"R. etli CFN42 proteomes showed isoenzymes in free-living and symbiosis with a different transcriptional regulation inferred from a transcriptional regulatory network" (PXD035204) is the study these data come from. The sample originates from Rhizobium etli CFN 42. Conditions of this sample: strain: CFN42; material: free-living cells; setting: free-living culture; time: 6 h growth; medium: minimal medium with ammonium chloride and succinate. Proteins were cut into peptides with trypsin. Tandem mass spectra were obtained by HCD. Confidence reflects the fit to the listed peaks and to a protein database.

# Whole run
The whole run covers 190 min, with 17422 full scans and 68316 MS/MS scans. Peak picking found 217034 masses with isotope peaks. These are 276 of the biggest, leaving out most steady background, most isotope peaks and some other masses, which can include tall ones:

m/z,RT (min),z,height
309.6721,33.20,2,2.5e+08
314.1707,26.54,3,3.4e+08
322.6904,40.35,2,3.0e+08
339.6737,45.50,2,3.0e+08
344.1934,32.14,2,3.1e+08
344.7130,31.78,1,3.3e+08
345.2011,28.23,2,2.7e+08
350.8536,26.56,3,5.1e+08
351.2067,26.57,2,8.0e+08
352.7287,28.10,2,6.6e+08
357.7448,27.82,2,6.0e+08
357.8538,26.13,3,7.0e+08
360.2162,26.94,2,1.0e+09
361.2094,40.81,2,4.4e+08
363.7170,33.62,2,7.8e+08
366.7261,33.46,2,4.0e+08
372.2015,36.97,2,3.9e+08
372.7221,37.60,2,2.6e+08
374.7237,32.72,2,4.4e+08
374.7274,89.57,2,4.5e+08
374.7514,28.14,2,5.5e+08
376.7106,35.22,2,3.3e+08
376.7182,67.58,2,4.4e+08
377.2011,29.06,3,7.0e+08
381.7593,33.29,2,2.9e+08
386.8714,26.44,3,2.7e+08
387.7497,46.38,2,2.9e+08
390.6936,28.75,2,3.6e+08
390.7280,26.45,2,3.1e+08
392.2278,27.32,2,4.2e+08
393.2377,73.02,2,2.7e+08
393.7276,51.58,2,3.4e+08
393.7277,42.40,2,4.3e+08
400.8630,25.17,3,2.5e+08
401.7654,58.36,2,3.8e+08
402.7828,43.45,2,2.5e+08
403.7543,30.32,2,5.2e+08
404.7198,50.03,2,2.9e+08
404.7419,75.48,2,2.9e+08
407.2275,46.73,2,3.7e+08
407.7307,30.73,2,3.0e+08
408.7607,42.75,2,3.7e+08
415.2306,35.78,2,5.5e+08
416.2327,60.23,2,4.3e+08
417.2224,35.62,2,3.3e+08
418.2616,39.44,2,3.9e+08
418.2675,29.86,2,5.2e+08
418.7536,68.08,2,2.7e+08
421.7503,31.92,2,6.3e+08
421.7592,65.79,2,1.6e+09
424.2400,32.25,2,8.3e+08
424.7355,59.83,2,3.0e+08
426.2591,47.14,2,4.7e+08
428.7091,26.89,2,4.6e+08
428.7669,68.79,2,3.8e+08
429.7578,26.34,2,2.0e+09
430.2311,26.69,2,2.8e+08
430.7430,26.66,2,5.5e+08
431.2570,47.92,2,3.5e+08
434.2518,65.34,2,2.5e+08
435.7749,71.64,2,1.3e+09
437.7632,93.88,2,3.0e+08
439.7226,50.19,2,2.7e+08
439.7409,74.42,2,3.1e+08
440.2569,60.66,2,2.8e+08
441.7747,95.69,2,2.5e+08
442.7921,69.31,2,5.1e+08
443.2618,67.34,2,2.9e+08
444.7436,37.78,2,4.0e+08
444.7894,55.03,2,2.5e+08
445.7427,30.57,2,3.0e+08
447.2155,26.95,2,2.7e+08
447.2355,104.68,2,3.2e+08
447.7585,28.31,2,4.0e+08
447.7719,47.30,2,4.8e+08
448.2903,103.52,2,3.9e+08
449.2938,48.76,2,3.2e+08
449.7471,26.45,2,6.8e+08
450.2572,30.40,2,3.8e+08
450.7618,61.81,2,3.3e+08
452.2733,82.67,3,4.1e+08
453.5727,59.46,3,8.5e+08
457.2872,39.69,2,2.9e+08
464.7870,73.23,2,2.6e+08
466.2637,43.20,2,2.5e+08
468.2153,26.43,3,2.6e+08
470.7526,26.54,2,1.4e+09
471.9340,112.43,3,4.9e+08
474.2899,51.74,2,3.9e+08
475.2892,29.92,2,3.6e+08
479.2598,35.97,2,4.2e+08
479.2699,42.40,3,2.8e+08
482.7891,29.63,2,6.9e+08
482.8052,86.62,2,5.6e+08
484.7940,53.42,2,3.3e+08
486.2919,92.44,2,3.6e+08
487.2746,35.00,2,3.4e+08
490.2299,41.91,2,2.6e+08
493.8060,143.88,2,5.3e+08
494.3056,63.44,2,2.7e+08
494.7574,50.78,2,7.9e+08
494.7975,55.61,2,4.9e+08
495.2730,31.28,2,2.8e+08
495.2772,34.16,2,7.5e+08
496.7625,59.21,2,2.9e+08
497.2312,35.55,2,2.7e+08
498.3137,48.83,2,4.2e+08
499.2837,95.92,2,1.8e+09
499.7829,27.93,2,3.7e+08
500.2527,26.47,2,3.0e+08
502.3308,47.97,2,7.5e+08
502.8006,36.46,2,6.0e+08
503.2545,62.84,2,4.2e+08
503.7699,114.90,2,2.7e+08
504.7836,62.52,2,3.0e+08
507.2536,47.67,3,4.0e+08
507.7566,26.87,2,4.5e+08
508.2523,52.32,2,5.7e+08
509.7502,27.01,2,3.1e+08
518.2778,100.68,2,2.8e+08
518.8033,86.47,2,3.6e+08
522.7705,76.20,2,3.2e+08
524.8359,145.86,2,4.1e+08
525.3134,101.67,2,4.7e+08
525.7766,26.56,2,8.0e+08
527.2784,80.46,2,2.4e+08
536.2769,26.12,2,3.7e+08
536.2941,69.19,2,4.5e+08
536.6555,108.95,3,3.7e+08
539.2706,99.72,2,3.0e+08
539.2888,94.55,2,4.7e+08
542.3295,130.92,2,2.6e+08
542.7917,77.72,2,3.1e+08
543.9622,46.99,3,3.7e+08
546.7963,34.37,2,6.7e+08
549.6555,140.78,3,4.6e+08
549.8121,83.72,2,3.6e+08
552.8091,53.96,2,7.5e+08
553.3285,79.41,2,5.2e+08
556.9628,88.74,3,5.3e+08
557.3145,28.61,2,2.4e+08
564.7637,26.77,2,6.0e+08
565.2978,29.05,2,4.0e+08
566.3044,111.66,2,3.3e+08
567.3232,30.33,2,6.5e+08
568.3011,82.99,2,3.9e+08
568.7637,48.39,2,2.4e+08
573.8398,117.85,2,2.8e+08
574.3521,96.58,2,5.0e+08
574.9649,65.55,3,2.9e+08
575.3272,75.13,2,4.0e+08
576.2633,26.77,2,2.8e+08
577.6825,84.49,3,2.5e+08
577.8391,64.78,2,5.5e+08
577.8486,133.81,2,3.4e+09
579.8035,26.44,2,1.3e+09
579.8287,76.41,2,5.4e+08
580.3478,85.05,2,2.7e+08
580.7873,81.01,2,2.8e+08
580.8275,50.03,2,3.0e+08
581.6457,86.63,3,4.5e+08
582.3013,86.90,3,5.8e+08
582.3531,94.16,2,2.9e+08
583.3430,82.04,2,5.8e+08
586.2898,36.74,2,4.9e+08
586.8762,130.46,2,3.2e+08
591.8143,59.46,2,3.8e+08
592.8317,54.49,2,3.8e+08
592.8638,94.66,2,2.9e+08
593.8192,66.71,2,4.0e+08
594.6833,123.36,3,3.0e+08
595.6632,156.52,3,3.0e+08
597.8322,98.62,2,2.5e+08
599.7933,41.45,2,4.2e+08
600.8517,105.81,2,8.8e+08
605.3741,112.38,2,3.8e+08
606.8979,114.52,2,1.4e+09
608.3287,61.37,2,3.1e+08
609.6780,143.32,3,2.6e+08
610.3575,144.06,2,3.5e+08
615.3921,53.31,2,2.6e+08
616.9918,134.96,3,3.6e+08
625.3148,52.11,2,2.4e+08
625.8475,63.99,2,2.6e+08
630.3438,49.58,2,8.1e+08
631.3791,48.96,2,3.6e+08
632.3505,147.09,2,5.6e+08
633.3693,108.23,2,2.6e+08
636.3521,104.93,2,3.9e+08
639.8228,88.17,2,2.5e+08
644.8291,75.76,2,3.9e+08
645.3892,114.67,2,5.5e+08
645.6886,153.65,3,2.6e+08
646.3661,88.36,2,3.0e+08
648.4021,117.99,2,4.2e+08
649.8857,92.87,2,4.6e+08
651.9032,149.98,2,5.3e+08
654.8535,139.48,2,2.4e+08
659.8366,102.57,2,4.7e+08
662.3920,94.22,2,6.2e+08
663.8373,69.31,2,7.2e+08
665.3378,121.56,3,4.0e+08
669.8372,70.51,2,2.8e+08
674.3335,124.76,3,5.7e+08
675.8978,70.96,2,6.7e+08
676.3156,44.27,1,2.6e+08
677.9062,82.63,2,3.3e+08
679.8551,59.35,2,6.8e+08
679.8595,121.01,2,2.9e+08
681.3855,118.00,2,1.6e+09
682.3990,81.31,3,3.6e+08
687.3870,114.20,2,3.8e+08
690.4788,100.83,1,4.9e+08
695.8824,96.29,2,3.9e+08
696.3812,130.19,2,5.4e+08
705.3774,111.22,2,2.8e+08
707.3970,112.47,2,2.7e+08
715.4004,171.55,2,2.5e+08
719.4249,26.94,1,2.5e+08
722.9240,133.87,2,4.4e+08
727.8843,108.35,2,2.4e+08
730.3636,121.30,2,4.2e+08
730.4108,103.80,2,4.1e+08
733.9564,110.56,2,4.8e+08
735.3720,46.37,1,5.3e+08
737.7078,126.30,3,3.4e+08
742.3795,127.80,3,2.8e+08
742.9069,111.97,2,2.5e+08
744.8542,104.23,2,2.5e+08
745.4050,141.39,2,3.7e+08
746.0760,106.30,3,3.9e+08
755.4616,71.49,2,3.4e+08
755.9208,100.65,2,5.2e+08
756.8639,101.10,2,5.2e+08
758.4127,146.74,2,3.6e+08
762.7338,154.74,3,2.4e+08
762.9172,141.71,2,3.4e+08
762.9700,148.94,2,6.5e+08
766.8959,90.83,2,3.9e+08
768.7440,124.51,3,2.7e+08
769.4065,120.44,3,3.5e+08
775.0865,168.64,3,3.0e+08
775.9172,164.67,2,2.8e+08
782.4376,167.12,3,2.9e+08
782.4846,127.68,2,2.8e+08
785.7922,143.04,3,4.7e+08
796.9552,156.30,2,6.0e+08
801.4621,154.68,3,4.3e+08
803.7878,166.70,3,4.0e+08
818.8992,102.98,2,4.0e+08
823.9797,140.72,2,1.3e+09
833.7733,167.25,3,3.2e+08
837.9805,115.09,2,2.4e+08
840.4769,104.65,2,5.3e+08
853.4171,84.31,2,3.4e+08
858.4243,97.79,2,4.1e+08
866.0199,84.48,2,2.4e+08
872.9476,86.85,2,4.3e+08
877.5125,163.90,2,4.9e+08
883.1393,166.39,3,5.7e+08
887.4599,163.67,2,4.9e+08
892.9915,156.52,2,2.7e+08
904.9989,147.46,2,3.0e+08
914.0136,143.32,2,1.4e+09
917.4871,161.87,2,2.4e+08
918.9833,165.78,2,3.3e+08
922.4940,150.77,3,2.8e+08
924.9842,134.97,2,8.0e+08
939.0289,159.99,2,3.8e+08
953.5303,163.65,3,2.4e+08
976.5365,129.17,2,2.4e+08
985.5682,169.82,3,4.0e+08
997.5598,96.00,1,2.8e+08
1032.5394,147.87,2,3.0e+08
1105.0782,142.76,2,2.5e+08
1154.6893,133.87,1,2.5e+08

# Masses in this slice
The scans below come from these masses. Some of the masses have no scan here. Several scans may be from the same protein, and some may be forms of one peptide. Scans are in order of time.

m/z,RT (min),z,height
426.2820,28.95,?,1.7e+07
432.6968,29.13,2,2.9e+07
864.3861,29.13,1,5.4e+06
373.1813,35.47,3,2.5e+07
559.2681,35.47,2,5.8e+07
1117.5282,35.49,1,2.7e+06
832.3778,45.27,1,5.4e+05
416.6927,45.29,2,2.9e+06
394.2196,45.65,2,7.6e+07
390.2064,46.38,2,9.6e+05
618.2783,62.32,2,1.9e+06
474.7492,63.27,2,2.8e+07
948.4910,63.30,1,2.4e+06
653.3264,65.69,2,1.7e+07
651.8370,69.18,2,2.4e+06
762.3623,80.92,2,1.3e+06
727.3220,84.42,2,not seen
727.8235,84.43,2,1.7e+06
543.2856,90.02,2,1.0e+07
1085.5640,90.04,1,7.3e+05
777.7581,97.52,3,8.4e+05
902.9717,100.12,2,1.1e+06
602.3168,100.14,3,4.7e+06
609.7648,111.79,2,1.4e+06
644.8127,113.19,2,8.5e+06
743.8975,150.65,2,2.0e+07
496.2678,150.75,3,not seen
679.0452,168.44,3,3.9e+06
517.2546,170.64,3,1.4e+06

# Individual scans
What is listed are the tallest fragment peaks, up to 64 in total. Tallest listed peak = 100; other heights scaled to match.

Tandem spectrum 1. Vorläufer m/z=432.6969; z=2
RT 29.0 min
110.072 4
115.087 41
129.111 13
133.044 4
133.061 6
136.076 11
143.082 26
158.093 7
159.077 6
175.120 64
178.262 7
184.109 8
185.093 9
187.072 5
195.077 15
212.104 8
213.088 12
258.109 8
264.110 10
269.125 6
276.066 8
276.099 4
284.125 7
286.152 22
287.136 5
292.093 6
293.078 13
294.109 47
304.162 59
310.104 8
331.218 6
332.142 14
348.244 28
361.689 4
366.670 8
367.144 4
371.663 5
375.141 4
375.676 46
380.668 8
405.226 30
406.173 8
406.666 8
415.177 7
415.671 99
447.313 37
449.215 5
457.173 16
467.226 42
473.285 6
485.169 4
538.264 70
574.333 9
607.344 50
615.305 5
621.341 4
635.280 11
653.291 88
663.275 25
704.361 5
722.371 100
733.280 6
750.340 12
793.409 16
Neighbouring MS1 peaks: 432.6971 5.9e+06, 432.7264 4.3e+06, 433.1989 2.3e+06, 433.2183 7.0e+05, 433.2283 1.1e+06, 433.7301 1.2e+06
Peptide: NPDAYER
Probability correct: 99%
Matched peaks: 175.120 y1 | 304.162 y2 | 467.226 y3 | 538.264 y4 | 653.291 y5 | 750.340 y6 | 375.676 y6 2+ | 212.104 b2 | 158.093 y1-NH3 | 286.152 y2-H2O | 287.136 y2-NH3 | 449.215 y3-H2O | 635.280 y5-H2O | 366.670 y6-H2O 2+ | 195.077 b2-NH3 | 310.104 b3-NH3 | 184.109 a2 | 284.125 internal-PDA | 136.076 imm(Y)

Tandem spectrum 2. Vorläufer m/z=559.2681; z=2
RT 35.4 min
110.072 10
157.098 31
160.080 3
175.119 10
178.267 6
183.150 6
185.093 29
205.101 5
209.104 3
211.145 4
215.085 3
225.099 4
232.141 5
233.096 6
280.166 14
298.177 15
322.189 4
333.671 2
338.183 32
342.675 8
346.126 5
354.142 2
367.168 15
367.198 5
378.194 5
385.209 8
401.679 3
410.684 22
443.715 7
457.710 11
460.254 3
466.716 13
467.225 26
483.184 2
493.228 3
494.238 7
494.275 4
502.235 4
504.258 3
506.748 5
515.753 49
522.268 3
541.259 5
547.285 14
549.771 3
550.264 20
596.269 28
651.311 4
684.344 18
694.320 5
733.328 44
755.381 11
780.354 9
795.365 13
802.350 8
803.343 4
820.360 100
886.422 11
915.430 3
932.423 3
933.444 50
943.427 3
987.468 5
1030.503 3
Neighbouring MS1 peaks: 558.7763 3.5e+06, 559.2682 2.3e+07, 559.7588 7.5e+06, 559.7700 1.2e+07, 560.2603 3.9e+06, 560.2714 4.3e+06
Peptide: SPLSHEEYR
Probability correct: 99%
Matched peaks: 175.119 y1 | 338.183 y2 | 467.225 y3 | 596.269 y4 | 733.328 y5 | 367.168 y5 2+ | 820.360 y6 | 410.684 y6 2+ | 933.444 y7 | 1030.503 y8 | 515.753 y8 2+ | 185.093 b2 | 298.177 b3 | 385.209 b4 | 522.268 b5 | 651.311 b6 | 780.354 b7 | 802.350 y6-H2O | 401.679 y6-H2O 2+ | 915.430 y7-H2O | 506.748 y8-H2O 2+ | 280.166 b3-H2O | 367.198 b4-H2O | 504.258 b5-H2O | 157.098 a2 | 494.275 a5 | 550.264 precursor-H2O 2+ | 183.150 internal-PL-CO | 211.145 internal-PL | 225.099 internal-SH | 354.142 internal-SHE | 483.184 internal-SHEE | 110.072 imm(H)
Apparently also in the isolation window: MTMAHSVEGR [z=2] - 232.141 y2 | 233.096 b2 | 460.254 y4 | 547.285 y5 | 684.344 y6 | 755.381 y7 | 886.422 y8 | 987.468 y9

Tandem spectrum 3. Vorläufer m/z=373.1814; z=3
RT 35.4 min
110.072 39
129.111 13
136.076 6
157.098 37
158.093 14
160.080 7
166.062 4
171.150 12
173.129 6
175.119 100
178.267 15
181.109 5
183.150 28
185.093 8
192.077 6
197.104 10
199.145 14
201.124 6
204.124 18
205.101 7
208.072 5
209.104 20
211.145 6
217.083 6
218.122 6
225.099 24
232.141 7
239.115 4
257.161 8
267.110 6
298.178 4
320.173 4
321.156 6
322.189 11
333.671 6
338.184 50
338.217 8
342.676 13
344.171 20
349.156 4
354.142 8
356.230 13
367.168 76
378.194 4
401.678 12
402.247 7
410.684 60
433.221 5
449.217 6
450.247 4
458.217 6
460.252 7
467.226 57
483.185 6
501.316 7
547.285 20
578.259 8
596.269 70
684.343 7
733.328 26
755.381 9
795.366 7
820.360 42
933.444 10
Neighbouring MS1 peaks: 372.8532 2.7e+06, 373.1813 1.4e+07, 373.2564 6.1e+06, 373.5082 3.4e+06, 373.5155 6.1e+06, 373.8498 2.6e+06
The same neutral mass as scan 2, at another charge and at about the same time. The peaks in common include scan 2's y2, y3, y4, y5, y5 2+, y6, y6 2+ and y7.
Peptide: SPLSHEEYR
Probability correct: 99%
Matched peaks: 175.119 y1 | 338.184 y2 | 467.226 y3 | 596.269 y4 | 733.328 y5 | 367.168 y5 2+ | 820.360 y6 | 410.684 y6 2+ | 933.444 y7 | 344.171 y8 3+ | 185.093 b2 | 298.178 b3 | 158.093 y1-NH3 | 320.173 y2-H2O | 321.156 y2-NH3 | 449.217 y3-H2O | 578.259 y4-H2O | 401.678 y6-H2O 2+ | 458.217 y7-H2O 2+ | 157.098 a2 | 173.129 internal-LS-CO | 183.150 internal-PL-CO | 197.104 internal-SH-CO | 201.124 internal-LS | 211.145 internal-PL | 225.099 internal-SH | 239.115 internal-HE-CO | 267.110 internal-HE | 354.142 internal-SHE | 483.185 internal-SHEE | 110.072 imm(H) | 136.076 imm(Y)
Apparently also in the isolation window: MTMAHSVEGR [z=3] - 232.141 y2 | 460.252 y4 | 547.285 y5 | 684.343 y6 | 755.381 y7

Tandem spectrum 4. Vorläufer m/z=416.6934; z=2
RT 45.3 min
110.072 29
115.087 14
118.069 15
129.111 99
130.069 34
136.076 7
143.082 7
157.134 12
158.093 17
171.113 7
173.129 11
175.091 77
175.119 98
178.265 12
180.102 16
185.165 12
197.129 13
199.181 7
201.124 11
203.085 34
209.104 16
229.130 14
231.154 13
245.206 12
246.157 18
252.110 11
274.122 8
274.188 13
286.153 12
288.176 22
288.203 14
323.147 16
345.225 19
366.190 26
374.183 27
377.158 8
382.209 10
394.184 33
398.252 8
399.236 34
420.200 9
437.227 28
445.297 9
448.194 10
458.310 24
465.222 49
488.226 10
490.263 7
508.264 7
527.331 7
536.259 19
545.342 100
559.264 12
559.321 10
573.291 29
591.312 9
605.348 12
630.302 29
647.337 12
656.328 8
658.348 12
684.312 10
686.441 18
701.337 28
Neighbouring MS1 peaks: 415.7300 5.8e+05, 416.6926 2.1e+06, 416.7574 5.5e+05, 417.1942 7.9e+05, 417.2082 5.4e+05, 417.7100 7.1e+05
Peptide: MAAANHAF
Probability correct: 85%
Other candidates: other 15%
Matched peaks: 374.183 y3 | 488.226 y4 | 559.264 y5 | 630.302 y6 | 701.337 y7 | 203.085 b2 | 274.122 b3 | 684.312 y7-NH3 | 175.091 a2 | 110.072 imm(H)

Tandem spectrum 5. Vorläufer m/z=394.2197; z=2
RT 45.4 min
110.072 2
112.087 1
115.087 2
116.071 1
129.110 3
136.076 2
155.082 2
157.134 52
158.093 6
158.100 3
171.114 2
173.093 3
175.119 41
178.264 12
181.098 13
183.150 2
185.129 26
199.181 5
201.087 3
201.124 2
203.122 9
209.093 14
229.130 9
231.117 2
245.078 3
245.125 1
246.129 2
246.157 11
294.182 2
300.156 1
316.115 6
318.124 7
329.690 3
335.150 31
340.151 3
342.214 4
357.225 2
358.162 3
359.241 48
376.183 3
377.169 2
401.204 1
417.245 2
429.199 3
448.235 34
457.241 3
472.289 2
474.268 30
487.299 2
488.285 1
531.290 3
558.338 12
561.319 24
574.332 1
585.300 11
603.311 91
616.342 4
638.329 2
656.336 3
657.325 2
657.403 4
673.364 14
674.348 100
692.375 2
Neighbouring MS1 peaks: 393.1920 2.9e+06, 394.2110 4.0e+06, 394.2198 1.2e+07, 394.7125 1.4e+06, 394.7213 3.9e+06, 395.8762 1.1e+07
Peptide: LAEDLAR
Probability correct: 50%
Other candidates: IAEDLAR 50%
Matched peaks under the best match: 175.119 y1 | 246.157 y2 | 359.241 y3 | 474.268 y4 | 603.311 y5 | 674.348 y6 | 185.129 b2 | 429.199 b4 | 158.093 y1-NH3 | 229.130 y2-NH3 | 342.214 y3-NH3 | 457.241 y4-NH3 | 585.300 y5-H2O | 656.336 y6-H2O | 657.325 y6-NH3 | 157.134 a2 | 401.204 a4 | 173.093 internal-AE-CO | 201.087 internal-AE | 245.078 internal-ED | 300.156 internal-DLA | 316.115 internal-AED | 340.151 internal-EDL-H2O | 358.162 internal-EDL | 112.087 imm(R-NH3)

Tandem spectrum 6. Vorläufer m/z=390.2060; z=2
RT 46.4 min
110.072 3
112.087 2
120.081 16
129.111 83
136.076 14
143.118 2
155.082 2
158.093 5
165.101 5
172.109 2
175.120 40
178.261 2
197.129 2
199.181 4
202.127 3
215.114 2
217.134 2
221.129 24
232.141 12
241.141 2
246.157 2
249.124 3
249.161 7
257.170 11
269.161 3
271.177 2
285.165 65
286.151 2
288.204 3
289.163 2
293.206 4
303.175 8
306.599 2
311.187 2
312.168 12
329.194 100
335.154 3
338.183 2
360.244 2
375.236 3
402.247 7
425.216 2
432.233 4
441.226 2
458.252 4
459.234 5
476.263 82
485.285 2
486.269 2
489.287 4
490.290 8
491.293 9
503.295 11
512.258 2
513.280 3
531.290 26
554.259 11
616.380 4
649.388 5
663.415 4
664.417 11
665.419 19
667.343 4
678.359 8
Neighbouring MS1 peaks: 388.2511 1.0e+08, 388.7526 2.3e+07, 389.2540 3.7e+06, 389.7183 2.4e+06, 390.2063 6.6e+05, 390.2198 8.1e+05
Peptide: FETVAGR
Probability correct: 90%
Matched peaks: 175.120 y1 | 232.141 y2 | 303.175 y3 | 402.247 y4 | 503.295 y5 | 158.093 y1-NH3 | 215.114 y2-NH3 | 286.151 y3-NH3 | 485.285 y5-H2O | 486.269 y5-NH3 | 249.124 a2 | 112.087 imm(R-NH3) | 120.081 imm(F)

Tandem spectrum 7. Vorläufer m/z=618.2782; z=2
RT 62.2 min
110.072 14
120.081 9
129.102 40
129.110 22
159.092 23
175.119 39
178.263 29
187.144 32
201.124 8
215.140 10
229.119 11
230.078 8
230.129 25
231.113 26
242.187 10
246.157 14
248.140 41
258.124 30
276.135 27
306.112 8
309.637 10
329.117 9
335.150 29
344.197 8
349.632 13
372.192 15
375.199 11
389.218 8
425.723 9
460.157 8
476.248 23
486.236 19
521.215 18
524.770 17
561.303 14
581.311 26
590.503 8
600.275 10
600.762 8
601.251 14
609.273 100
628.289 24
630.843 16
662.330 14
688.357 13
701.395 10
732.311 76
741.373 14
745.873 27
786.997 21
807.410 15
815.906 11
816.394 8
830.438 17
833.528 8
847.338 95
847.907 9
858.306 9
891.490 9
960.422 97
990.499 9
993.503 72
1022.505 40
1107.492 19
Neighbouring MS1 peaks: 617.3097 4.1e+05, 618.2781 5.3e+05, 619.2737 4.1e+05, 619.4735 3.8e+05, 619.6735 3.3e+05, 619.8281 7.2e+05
Peptide: QFIDNPGEC[Carbamidomethyl]R
Probability correct: 99%
Matched peaks: 175.119 y1 | 335.150 y2 | 521.215 y4 | 309.637 y5 2+ | 732.311 y6 | 847.338 y7 | 960.422 y8 | 1107.492 y9 | 276.135 b2 | 389.218 b3 | 258.124 b2-H2O | 372.192 b3-NH3 | 486.236 b4-H2O | 600.275 b5-H2O | 248.140 a2 | 609.273 precursor-H2O 2+ | 201.124 internal-ID-CO | 229.119 internal-ID | 230.078 internal-DN | 120.081 imm(F)

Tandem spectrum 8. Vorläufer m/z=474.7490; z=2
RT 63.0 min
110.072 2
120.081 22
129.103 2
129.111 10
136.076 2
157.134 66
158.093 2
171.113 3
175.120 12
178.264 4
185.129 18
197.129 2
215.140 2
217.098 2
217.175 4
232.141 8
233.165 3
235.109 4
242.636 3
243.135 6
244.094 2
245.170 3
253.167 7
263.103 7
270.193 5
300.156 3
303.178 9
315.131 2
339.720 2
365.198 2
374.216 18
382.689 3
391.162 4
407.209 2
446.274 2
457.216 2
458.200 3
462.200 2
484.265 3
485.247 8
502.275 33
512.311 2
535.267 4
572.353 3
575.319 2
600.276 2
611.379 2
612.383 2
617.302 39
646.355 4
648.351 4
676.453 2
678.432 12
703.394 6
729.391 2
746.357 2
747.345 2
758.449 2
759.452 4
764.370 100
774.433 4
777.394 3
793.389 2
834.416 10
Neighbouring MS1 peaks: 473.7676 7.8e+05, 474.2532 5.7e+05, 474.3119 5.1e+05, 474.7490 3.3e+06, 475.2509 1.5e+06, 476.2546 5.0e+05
Peptide: AIFDQAAGR
Probability correct: 99%
Matched peaks: 175.120 y1 | 232.141 y2 | 303.178 y3 | 374.216 y4 | 502.275 y5 | 617.302 y6 | 764.370 y7 | 382.689 y7 2+ | 185.129 b2 | 158.093 y1-NH3 | 485.247 y5-NH3 | 600.276 y6-NH3 | 746.357 y7-H2O | 747.345 y7-NH3 | 157.134 a2 | 235.109 internal-FD-CO | 244.094 internal-DQ | 263.103 internal-FD | 315.131 internal-DQA | 391.162 internal-FDQ | 462.200 internal-FDQA | 120.081 imm(F)

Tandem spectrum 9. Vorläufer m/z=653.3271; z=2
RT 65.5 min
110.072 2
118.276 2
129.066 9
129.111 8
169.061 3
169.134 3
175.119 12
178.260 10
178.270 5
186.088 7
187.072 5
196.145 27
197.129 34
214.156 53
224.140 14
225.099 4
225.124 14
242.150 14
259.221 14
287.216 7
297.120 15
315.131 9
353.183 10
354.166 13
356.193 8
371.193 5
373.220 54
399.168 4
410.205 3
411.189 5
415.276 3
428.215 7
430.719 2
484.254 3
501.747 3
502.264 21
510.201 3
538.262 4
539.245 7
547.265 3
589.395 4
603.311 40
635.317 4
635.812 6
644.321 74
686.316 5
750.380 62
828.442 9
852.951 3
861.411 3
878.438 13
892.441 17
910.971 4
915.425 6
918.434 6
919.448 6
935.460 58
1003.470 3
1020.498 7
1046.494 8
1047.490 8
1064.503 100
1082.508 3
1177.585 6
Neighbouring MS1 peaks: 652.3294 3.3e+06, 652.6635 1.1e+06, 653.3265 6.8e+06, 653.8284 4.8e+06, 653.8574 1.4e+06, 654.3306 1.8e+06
Peptide: QIEGQFTEPTR
Probability correct: 99%
Matched peaks: 175.119 y1 | 373.220 y3 | 502.264 y4 | 603.311 y5 | 750.380 y6 | 878.438 y7 | 935.460 y8 | 1064.503 y9 | 1177.585 y10 | 242.150 b2 | 371.193 b3 | 428.215 b4 | 356.193 y3-NH3 | 484.254 y4-H2O | 861.411 y7-NH3 | 430.719 y7-H2O 2+ | 918.434 y8-NH3 | 1046.494 y9-H2O | 224.140 b2-H2O | 225.124 b2-NH3 | 353.183 b3-H2O | 354.166 b3-NH3 | 410.205 b4-H2O | 411.189 b4-NH3 | 538.262 b5-H2O | 539.245 b5-NH3 | 686.316 b6-NH3 | 915.425 b8-H2O | 214.156 a2 | 644.321 precursor-H2O 2+ | 169.061 internal-EG-H2O | 186.088 internal-GQ | 187.072 internal-EG | 297.120 internal-EGQ-H2O | 315.131 internal-EGQ | 1047.490 y9-H2O iso1

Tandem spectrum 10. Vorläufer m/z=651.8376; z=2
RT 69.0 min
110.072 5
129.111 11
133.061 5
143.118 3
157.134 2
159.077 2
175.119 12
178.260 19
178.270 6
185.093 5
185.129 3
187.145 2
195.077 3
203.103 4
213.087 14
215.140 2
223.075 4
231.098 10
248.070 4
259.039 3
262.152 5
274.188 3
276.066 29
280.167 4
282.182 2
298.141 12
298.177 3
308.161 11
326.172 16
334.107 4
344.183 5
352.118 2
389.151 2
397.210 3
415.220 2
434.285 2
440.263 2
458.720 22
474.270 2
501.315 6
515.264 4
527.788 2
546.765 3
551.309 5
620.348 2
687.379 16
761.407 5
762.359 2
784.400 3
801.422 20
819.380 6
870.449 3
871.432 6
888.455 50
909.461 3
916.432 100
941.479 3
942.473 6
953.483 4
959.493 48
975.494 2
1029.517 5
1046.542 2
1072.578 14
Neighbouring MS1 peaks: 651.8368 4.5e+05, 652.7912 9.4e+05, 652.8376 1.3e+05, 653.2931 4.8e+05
Peptide: ETIASNGENLVR
Probability correct: 99%
Matched peaks: 175.119 y1 | 274.188 y2 | 501.315 y4 | 687.379 y6 | 801.422 y7 | 888.455 y8 | 959.493 y9 | 1072.578 y10 | 231.098 b2 | 344.183 b3 | 415.220 b4 | 784.400 y7-NH3 | 870.449 y8-H2O | 871.432 y8-NH3 | 941.479 y9-H2O | 942.473 y9-NH3 | 527.788 y10-H2O 2+ | 213.087 b2-H2O | 326.172 b3-H2O | 397.210 b4-H2O | 203.103 a2 | 157.134 internal-IA-CO | 159.077 internal-AS | 185.129 internal-IA | 187.145 internal-TI-CO | 215.140 internal-TI
Apparently also in the isolation window: DC[Carbamidomethyl]IPGC[Carbamidomethyl]QGIER [z=2] - 276.066 b2 | 389.151 b3 | 474.270 y4 | 762.359 y6 | 819.380 y7 | 916.432 y8 | 1029.517 y9

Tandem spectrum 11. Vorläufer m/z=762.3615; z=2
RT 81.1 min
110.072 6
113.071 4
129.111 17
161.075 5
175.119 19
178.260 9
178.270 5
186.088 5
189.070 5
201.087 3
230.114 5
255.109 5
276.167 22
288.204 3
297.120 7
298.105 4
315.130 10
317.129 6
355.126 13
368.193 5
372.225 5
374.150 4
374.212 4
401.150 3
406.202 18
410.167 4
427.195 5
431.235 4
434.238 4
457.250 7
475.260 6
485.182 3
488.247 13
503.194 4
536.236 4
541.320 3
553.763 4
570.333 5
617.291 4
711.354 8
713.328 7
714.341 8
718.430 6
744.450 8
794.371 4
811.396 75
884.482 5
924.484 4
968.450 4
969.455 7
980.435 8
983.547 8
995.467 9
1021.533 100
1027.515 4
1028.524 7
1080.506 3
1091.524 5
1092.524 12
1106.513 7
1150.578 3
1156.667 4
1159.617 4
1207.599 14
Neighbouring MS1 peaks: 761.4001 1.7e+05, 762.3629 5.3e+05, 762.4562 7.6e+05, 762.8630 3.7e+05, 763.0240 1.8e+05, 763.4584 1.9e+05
Peptide: GMQGEPLPPEPDTR
Probability correct: 99%
Matched peaks: 175.119 y1 | 276.167 y2 | 488.247 y4 | 617.291 y5 | 714.341 y6 | 811.396 y7 | 406.202 y7 2+ | 924.484 y8 | 1021.533 y9 | 1150.578 y10 | 1207.599 y11 | 189.070 b2 | 317.129 b3 | 374.150 b4 | 503.194 b5 | 713.328 b7 | 794.371 y7-NH3 | 485.182 b5-H2O | 161.075 a2 | 186.088 internal-QG | 297.120 internal-QGE-H2O | 315.130 internal-QGE | 536.236 internal-PPEPD

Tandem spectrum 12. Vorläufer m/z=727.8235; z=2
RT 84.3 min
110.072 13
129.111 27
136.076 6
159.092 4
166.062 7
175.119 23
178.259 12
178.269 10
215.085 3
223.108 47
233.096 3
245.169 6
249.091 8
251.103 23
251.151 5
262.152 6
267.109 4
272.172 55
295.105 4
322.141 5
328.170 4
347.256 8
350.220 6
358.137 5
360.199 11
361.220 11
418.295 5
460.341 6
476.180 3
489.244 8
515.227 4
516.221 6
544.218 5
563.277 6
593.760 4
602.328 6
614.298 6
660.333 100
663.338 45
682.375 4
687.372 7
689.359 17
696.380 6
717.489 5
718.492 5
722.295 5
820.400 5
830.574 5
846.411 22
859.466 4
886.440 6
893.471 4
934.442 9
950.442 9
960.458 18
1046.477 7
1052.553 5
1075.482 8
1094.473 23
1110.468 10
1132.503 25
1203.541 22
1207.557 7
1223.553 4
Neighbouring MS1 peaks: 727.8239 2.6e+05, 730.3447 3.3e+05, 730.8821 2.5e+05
Peptide: SYAGDNWPSDVSR at M+1
Probability correct: 99%
Matched peaks: 175.119 y1 | 262.152 y2 | 361.220 y3 | 563.277 y5 | 660.333 y6 | 846.411 y7 | 960.458 y8 | 1075.482 y9 | 1132.503 y10 | 1203.541 y11 | 251.103 b2 | 322.141 b3 | 593.760 y11-NH3 2+ | 233.096 b2-H2O | 476.180 b5-H2O | 223.108 a2 | 358.137 internal-AGDN | 136.076 imm(Y) | 159.092 imm(W)

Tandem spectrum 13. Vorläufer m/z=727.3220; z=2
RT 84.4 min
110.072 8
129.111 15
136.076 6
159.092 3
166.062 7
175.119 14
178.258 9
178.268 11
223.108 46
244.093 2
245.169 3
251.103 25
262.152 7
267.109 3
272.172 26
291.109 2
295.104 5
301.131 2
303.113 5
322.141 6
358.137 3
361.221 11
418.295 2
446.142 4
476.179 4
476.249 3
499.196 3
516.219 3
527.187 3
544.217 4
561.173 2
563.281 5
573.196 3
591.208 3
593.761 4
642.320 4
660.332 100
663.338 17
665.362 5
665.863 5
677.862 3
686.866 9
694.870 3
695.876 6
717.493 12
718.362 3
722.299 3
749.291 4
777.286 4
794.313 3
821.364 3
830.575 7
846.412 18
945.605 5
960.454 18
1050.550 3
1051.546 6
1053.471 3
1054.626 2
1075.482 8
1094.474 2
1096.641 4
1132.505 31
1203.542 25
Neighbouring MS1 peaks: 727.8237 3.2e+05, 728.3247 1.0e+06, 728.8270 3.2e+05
Peptide: SYAGDNWPSDVSR
Probability correct: 99%
Matched peaks: 175.119 y1 | 262.152 y2 | 361.221 y3 | 476.249 y4 | 563.281 y5 | 660.332 y6 | 846.412 y7 | 960.454 y8 | 1075.482 y9 | 1132.505 y10 | 1203.542 y11 | 251.103 b2 | 322.141 b3 | 794.313 b7 | 642.320 y6-H2O | 593.761 y11-NH3 2+ | 476.179 b5-H2O | 591.208 b6-NH3 | 777.286 b7-NH3 | 223.108 a2 | 244.093 internal-AGD | 301.131 internal-NW | 358.137 internal-AGDN | 136.076 imm(Y) | 159.092 imm(W)

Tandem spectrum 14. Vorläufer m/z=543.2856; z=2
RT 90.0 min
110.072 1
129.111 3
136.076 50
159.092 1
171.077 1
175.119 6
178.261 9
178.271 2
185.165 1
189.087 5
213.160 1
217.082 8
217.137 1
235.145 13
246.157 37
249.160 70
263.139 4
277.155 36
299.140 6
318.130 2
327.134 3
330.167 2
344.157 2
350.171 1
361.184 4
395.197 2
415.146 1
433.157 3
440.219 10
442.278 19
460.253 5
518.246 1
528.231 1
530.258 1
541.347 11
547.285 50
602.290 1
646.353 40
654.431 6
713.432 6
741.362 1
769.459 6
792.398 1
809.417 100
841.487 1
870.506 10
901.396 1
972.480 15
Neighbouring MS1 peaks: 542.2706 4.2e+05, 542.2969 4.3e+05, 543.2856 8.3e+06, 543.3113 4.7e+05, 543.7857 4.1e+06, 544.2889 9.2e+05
Peptide: LYYVSVDAR
Probability correct: 99%
Matched peaks: 175.119 y1 | 246.157 y2 | 361.184 y3 | 460.253 y4 | 547.285 y5 | 646.353 y6 | 809.417 y7 | 972.480 y8 | 277.155 b2 | 440.219 b3 | 344.157 y3-NH3 | 530.258 y5-NH3 | 792.398 y7-NH3 | 249.160 a2 | 235.145 internal-YV-CO | 263.139 internal-YV | 299.140 internal-YY-CO | 327.134 internal-YY | 350.171 internal-YVS | 136.076 imm(Y)

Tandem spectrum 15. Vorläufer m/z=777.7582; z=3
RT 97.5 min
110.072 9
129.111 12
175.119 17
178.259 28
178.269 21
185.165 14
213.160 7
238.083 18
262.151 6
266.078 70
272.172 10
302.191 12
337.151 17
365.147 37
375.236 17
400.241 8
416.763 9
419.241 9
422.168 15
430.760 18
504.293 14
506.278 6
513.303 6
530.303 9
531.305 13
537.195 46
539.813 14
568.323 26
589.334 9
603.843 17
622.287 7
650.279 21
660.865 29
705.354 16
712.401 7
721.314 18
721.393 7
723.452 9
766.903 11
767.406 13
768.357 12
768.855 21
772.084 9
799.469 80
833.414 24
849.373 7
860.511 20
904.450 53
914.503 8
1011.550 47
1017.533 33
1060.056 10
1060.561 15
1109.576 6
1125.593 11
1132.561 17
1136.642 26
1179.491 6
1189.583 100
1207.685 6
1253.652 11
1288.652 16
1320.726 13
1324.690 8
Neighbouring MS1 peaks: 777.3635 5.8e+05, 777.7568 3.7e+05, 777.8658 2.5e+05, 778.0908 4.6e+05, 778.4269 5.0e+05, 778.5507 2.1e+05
Peptide: IVTGRPVHFAGANPDPILATER
Probability correct: 99%
Matched peaks: 175.119 y1 | 589.334 y5 | 799.469 y7 | 400.241 y7 2+ | 914.503 y8 | 1011.550 y9 | 506.278 y9 2+ | 1125.593 y10 | 1253.652 y12 | 1324.690 y13 | 1060.056 y20 2+ | 213.160 b2 | 723.452 b7 | 860.511 b8 | 430.760 b8 2+ | 504.293 b9 2+ | 539.813 b10 2+ | 568.323 b11 2+ | 603.843 b12 2+ | 1320.726 b13 | 660.865 b13 2+ | 766.903 b15 2+ | 185.165 a2 | 772.084 precursor-NH3 3+ | 110.072 imm(H) | 767.406 b15 2+ iso1 | 1060.561 y20 2+ iso1

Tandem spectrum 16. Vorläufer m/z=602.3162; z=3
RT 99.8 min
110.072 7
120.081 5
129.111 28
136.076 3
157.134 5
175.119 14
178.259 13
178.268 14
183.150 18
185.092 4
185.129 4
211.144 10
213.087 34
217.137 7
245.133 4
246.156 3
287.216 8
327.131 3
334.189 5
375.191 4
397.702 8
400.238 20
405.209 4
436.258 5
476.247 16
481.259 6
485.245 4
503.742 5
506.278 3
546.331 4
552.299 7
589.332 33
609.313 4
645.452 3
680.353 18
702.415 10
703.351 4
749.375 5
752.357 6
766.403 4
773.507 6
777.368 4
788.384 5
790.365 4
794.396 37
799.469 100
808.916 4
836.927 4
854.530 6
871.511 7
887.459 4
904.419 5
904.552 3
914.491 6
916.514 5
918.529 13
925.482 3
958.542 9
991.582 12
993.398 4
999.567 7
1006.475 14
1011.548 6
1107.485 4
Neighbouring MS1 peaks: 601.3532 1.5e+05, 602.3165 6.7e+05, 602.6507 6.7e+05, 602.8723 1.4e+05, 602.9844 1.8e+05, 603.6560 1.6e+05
Relative to scan 15, this peptide measures about 526.33 Da lighter. Shared peaks include that scan's y1, y5, y7, y7 2+, y8, y9 and y9 2+. Shifted by that mass, divided by the ion's charge: that scan's b8 to 334.189 (b3 here), b13 to 794.396 (b8 here), b13 2+ to 397.702 (b8 2+ here), b15 2+ to 503.742 (b10 2+ here).
Peptide: PVHFAGANPDPILATER
Probability correct: 99%
Matched peaks: 175.119 y1 | 405.209 y3 | 476.247 y4 | 589.332 y5 | 702.415 y6 | 799.469 y7 | 400.238 y7 2+ | 914.491 y8 | 1011.548 y9 | 506.278 y9 2+ | 334.189 b3 | 481.259 b4 | 552.299 b5 | 609.313 b6 | 680.353 b7 | 794.396 b8 | 397.702 b8 2+ | 1006.475 b10 | 503.742 b10 2+ | 777.368 b8-NH3 | 766.403 a8 | 157.134 internal-LA-CO | 183.150 internal-PI-CO | 185.092 internal-PD-CO | 185.129 internal-LA | 211.144 internal-PI | 213.087 internal-PD | 327.131 internal-NPD | 110.072 imm(H) | 120.081 imm(F)

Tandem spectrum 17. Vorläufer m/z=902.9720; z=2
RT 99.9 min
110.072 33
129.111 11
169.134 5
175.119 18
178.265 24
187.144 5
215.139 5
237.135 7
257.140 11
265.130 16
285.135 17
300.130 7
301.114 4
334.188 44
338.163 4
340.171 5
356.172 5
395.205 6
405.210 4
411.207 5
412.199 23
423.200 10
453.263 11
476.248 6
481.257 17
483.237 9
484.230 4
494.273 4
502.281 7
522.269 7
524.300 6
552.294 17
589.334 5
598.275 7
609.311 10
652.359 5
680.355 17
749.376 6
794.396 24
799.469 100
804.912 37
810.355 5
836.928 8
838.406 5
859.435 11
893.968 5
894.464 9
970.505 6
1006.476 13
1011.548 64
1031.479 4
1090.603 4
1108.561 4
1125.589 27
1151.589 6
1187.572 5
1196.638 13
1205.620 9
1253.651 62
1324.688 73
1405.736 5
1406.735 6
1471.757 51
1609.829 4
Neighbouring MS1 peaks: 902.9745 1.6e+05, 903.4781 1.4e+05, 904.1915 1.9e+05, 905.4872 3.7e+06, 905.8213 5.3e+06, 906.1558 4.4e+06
The same neutral mass as scan 16, in a different charge state and at about the same time. The peaks in common include scan 16's b8, b10, y1, y3, y4, y5, y7 and y9.
Peptide: PVHFAGANPDPILATER
Probability correct: 99%
Matched peaks: 175.119 y1 | 405.210 y3 | 476.248 y4 | 589.334 y5 | 799.469 y7 | 1011.548 y9 | 1125.589 y10 | 1196.638 y11 | 1253.651 y12 | 1324.688 y13 | 1471.757 y14 | 804.912 y15 2+ | 334.188 b3 | 481.257 b4 | 552.294 b5 | 609.311 b6 | 680.355 b7 | 794.396 b8 | 1006.476 b10 | 1108.561 y10-NH3 | 169.134 a2 | 453.263 a4 | 524.300 a5 | 652.359 a7 | 893.968 precursor-H2O 2+ | 894.464 precursor-NH3 2+ | 237.135 internal-VH | 257.140 internal-HF-CO | 285.135 internal-HF | 356.172 internal-HFA | 110.072 imm(H)

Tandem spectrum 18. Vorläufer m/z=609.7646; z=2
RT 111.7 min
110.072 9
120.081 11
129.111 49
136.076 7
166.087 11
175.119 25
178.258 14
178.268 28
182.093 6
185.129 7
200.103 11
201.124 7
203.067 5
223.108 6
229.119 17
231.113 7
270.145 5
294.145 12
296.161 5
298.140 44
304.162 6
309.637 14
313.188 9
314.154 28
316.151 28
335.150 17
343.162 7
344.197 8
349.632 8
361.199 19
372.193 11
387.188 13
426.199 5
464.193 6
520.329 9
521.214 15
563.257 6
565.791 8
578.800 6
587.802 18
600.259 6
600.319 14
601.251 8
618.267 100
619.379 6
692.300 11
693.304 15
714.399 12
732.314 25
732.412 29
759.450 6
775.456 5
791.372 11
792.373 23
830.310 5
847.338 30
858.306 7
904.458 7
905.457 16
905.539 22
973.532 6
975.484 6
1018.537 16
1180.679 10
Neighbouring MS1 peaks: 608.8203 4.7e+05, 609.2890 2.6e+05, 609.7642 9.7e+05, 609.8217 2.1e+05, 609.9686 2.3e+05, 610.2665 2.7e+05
Against scan 7, the neutral mass is about 17.03 Da lighter. Shared peaks include that scan's y1, y2, y4, y5 2+, y6 and y7. Shifted by that mass: that scan's b3 to 372.193.
Peptide: [Gln->pyro-Glu]-QFIDNPGEC[Carbamidomethyl]R
Probability correct: 99%
Matched peaks: 175.119 y1 | 335.150 y2 | 464.193 y3 | 521.214 y4 | 618.267 y5 | 309.637 y5 2+ | 732.314 y6 | 847.338 y7 | 372.193 b3 | 600.259 y5-H2O | 830.310 y7-NH3 | 231.113 a2 | 344.197 a3 | 343.162 internal-IDN | 120.081 imm(F)
Apparently also in the isolation window: QALLVESDWR [z=2] - 200.103 b2 | 313.188 b3 | 361.199 y2 | 563.257 y4 | 692.300 y5 | 791.372 y6 | 904.458 y7

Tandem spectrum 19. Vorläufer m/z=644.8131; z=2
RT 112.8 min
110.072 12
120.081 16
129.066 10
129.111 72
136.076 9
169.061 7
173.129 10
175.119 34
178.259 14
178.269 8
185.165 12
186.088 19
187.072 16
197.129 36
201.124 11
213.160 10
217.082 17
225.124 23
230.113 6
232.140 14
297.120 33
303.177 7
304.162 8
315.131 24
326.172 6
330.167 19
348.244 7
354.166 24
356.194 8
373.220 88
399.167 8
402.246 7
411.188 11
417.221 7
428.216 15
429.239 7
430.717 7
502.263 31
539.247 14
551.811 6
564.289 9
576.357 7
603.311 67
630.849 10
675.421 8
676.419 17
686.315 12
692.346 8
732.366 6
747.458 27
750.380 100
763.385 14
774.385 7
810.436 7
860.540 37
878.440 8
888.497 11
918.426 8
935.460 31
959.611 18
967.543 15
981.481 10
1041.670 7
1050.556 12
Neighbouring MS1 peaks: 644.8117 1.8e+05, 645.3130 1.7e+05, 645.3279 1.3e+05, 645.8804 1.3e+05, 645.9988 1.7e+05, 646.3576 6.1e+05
Compared with scan 9, the neutral mass is about 17.03 Da lighter. Shared peaks include scan 9's y1, y3, y4, y5, y6, y7 and y8. Shifted by that mass: that scan's b2 to 225.124, b3 to 354.166, b4 to 411.188.
Peptide: [Gln->pyro-Glu]-QIEGQFTEPTR
Probability correct: 99%
Matched peaks: 175.119 y1 | 373.220 y3 | 502.263 y4 | 603.311 y5 | 750.380 y6 | 878.440 y7 | 935.460 y8 | 225.124 b2 | 354.166 b3 | 411.188 b4 | 539.247 b5 | 686.315 b6 | 356.194 y3-NH3 | 732.366 y6-H2O | 430.717 y7-H2O 2+ | 918.426 y8-NH3 | 197.129 a2 | 326.172 a3 | 169.061 internal-EG-H2O | 186.088 internal-GQ | 187.072 internal-EG | 297.120 internal-EGQ-H2O | 315.131 internal-EGQ | 428.216 internal-IEGQ | 120.081 imm(F)

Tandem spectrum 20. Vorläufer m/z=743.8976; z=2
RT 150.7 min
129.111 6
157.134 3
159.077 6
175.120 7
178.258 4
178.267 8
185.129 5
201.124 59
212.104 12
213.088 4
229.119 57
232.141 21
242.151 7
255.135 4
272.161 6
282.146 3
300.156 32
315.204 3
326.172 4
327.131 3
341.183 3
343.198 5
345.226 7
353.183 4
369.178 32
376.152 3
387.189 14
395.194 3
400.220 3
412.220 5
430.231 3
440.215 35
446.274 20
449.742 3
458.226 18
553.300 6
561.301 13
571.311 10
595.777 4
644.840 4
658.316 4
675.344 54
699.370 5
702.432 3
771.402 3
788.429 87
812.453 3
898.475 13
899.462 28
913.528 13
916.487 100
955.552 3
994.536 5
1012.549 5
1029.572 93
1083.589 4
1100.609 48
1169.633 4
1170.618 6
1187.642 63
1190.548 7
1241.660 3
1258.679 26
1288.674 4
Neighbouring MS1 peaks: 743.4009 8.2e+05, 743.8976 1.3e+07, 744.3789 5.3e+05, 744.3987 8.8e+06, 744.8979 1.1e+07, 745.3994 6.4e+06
Peptide: DLASALQLNDTIGR
Probability correct: 99%
Matched peaks: 175.120 y1 | 232.141 y2 | 345.226 y3 | 446.274 y4 | 561.301 y5 | 675.344 y6 | 788.429 y7 | 916.487 y8 | 1029.572 y9 | 1100.609 y10 | 1187.642 y11 | 1258.679 y12 | 229.119 b2 | 300.156 b3 | 387.189 b4 | 458.226 b5 | 571.311 b6 | 699.370 b7 | 812.453 b8 | 658.316 y6-NH3 | 771.402 y7-NH3 | 898.475 y8-H2O | 899.462 y8-NH3 | 449.742 y8-H2O 2+ | 1012.549 y9-NH3 | 1083.589 y10-NH3 | 1169.633 y11-H2O | 1170.618 y11-NH3 | 1241.660 y12-NH3 | 282.146 b3-H2O | 369.178 b4-H2O | 440.215 b5-H2O | 553.300 b6-H2O | 201.124 a2 | 272.161 a3 | 430.231 a5 | 157.134 internal-LA-CO | 159.077 internal-AS | 185.129 internal-LA | 242.151 internal-LQ | 343.198 internal-LASA | 400.220 internal-SALQ

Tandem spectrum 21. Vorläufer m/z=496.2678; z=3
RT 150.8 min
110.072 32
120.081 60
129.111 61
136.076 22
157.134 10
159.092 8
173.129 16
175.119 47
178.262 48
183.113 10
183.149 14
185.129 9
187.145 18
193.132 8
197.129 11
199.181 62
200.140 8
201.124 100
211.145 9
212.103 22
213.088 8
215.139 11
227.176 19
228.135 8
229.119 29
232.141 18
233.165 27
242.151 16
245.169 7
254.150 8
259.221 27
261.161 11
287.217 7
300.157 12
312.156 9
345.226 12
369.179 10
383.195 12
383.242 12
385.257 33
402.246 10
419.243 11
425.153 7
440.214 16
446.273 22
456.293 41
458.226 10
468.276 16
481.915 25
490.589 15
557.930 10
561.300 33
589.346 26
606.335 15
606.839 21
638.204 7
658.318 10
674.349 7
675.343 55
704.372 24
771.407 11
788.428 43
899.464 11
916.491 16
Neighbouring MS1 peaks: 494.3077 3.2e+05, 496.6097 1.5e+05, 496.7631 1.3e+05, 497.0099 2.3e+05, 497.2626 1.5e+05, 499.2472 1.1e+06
The same neutral mass as scan 20, at another charge and at about the same time. Shared peaks include scan 20's y1, y2, y3, y4, y5, y6, y7 and y8.
Peptide: DLASALQLNDTIGR
Probability correct: 99%
Matched peaks: 175.119 y1 | 232.141 y2 | 345.226 y3 | 446.273 y4 | 561.300 y5 | 675.343 y6 | 788.428 y7 | 916.491 y8 | 229.119 b2 | 300.157 b3 | 458.226 b5 | 658.318 y6-NH3 | 771.407 y7-NH3 | 899.464 y8-NH3 | 369.179 b4-H2O | 440.214 b5-H2O | 201.124 a2 | 490.589 precursor-NH3 3+

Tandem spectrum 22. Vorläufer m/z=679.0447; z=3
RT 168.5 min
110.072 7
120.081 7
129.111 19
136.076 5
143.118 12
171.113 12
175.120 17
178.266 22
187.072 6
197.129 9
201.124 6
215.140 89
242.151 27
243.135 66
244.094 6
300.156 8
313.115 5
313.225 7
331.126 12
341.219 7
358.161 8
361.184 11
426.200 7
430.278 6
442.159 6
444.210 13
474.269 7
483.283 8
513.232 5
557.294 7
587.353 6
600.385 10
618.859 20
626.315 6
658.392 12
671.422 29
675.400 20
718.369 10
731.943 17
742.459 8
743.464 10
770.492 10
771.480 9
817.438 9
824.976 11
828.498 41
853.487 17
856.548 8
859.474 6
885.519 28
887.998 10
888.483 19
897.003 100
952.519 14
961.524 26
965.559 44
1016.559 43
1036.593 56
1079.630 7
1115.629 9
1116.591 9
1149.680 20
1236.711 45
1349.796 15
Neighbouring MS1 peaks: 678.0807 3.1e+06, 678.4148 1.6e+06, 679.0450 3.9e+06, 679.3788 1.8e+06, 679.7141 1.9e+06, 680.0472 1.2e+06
Peptide: IESGGELLSIAHGLALIGER
Probability correct: 99%
Matched peaks: 175.120 y1 | 361.184 y3 | 474.269 y4 | 587.353 y5 | 658.392 y6 | 771.480 y7 | 828.498 y8 | 965.559 y9 | 483.283 y9 2+ | 1036.593 y10 | 1149.680 y11 | 1236.711 y12 | 618.859 y12 2+ | 1349.796 y13 | 675.400 y13 2+ | 731.943 y14 2+ | 824.976 y16 2+ | 853.487 y17 2+ | 897.003 y18 2+ | 961.524 y19 2+ | 243.135 b2 | 444.210 b5 | 887.998 y18-H2O 2+ | 888.483 y18-NH3 2+ | 952.519 y19-H2O 2+ | 426.200 b5-H2O | 215.140 a2 | 143.118 internal-GL-CO | 171.113 internal-GL | 187.072 internal-GE | 201.124 internal-LS | 242.151 internal-GLA | 244.094 internal-GGE | 300.156 internal-GEL | 331.126 internal-ESGG | 110.072 imm(H)

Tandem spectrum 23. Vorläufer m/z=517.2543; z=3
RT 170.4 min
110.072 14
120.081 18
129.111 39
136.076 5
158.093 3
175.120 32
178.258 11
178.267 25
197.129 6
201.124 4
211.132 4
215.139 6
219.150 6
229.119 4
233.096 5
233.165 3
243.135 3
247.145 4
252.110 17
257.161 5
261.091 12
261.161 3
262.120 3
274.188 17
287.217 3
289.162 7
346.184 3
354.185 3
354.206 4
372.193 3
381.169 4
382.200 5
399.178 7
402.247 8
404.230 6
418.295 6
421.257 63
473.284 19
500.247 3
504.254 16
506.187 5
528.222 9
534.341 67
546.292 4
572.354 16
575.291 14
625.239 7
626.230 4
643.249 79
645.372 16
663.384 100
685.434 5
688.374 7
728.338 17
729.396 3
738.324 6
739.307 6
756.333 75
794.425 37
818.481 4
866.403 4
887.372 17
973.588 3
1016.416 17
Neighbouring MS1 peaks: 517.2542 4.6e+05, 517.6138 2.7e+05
Peptide: HNFEDLMEIFVR
Probability correct: 99%
Matched peaks: 175.120 y1 | 274.188 y2 | 421.257 y3 | 211.132 y3 2+ | 534.341 y4 | 663.384 y5 | 794.425 y6 | 252.110 b2 | 399.178 b3 | 528.222 b4 | 643.249 b5 | 756.333 b6 | 887.372 b7 | 1016.416 b8 | 158.093 y1-NH3 | 257.161 y2-NH3 | 404.230 y3-NH3 | 645.372 y5-H2O | 381.169 b3-H2O | 625.239 b5-H2O | 738.324 b6-H2O | 739.307 b6-NH3 | 728.338 a6 | 201.124 internal-DL-CO | 215.139 internal-EI-CO | 219.150 internal-FV-CO | 229.119 internal-DL | 233.096 internal-ME-CO | 233.165 internal-IF-CO | 243.135 internal-EI | 247.145 internal-FV | 261.091 internal-ME | 261.161 internal-IF | 262.120 internal-NF | 506.187 internal-NFED | 110.072 imm(H) | 120.081 imm(F)

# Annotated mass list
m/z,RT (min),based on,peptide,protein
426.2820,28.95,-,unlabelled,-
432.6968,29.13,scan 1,NPDAYER,zwf1
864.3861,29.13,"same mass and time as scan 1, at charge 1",NPDAYER,zwf1
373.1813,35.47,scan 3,SPLSHEEYR,zwf1
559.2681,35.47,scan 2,SPLSHEEYR,zwf1
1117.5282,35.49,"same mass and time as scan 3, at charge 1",SPLSHEEYR,zwf1
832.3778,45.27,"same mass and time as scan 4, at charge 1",MAAANHAF,phaC
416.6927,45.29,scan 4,MAAANHAF,phaC
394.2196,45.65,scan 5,LAEDLAR (I or L uncertain),"Probable molecular chaperone heat shock protein, Hsp70 family (Q2KAM8)"
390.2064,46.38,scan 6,FETVAGR,"a variant or close relative of Probable molecular chaperone heat shock protein, Hsp70 family (Q2KAM8)"
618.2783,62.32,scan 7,QFIDNPGEC[Carbamidomethyl]R,"Probable molecular chaperone heat shock protein, Hsp70 family (Q2KAM8)"
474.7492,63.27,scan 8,AIFDQAAGR,zwf1
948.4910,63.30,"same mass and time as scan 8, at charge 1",AIFDQAAGR,zwf1
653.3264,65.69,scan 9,QIEGQFTEPTR,zwf1
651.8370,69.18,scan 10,ETIASNGENLVR,phaC
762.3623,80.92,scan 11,GMQGEPLPPEPDTR,phaC
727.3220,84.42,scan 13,SYAGDNWPSDVSR,"Probable molecular chaperone heat shock protein, Hsp70 family (Q2KAM8)"
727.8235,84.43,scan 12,SYAGDNWPSDVSR at M+1,"Probable molecular chaperone heat shock protein, Hsp70 family (Q2KAM8)"
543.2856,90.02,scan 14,LYYVSVDAR,zwf1
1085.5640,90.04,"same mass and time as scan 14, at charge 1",LYYVSVDAR,zwf1
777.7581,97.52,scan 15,IVTGRPVHFAGANPDPILATER,"Probable molecular chaperone heat shock protein, Hsp70 family (Q2KAM8)"
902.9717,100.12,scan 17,PVHFAGANPDPILATER,"Probable molecular chaperone heat shock protein, Hsp70 family (Q2KAM8)"
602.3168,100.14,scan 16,PVHFAGANPDPILATER,"Probable molecular chaperone heat shock protein, Hsp70 family (Q2KAM8)"
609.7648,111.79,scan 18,[Gln->pyro-Glu]-QFIDNPGEC[Carbamidomethyl]R,"Probable molecular chaperone heat shock protein, Hsp70 family (Q2KAM8)"
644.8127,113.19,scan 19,[Gln->pyro-Glu]-QIEGQFTEPTR,zwf1
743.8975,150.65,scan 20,DLASALQLNDTIGR,zwf1
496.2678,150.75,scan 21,DLASALQLNDTIGR,zwf1
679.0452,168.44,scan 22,IESGGELLSIAHGLALIGER,"Probable molecular chaperone heat shock protein, Hsp70 family (Q2KAM8)"
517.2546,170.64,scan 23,HNFEDLMEIFVR,"Probable molecular chaperone heat shock protein, Hsp70 family (Q2KAM8)"

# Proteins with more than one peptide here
- Scans 1, 2, 3, 8, 9, 14, 19, 20 and 21: 6 peptides of Glucose-6-phosphate 1-dehydrogenase (zwf1, Q2KCB6). These scans cover residues 35-45, 52-60, 88-96, 155-168, 360-368 and 417-423 of its 491 residues.
- Scans 4, 10 and 11: 3 peptides of Poly(3-hydroxyalkanoate) polymerase subunit PhaC (phaC, Q52728). These scans cover residues 133-146, 220-231 and 481-488 of its 636 residues.
- Scans 5, 6, 7, 12, 13, 15, 16, 17, 18, 22 and 23: 8 peptides of Probable molecular chaperone heat shock protein, Hsp70 family (RHE_CH01303, Q2KAM8) or of its close relatives.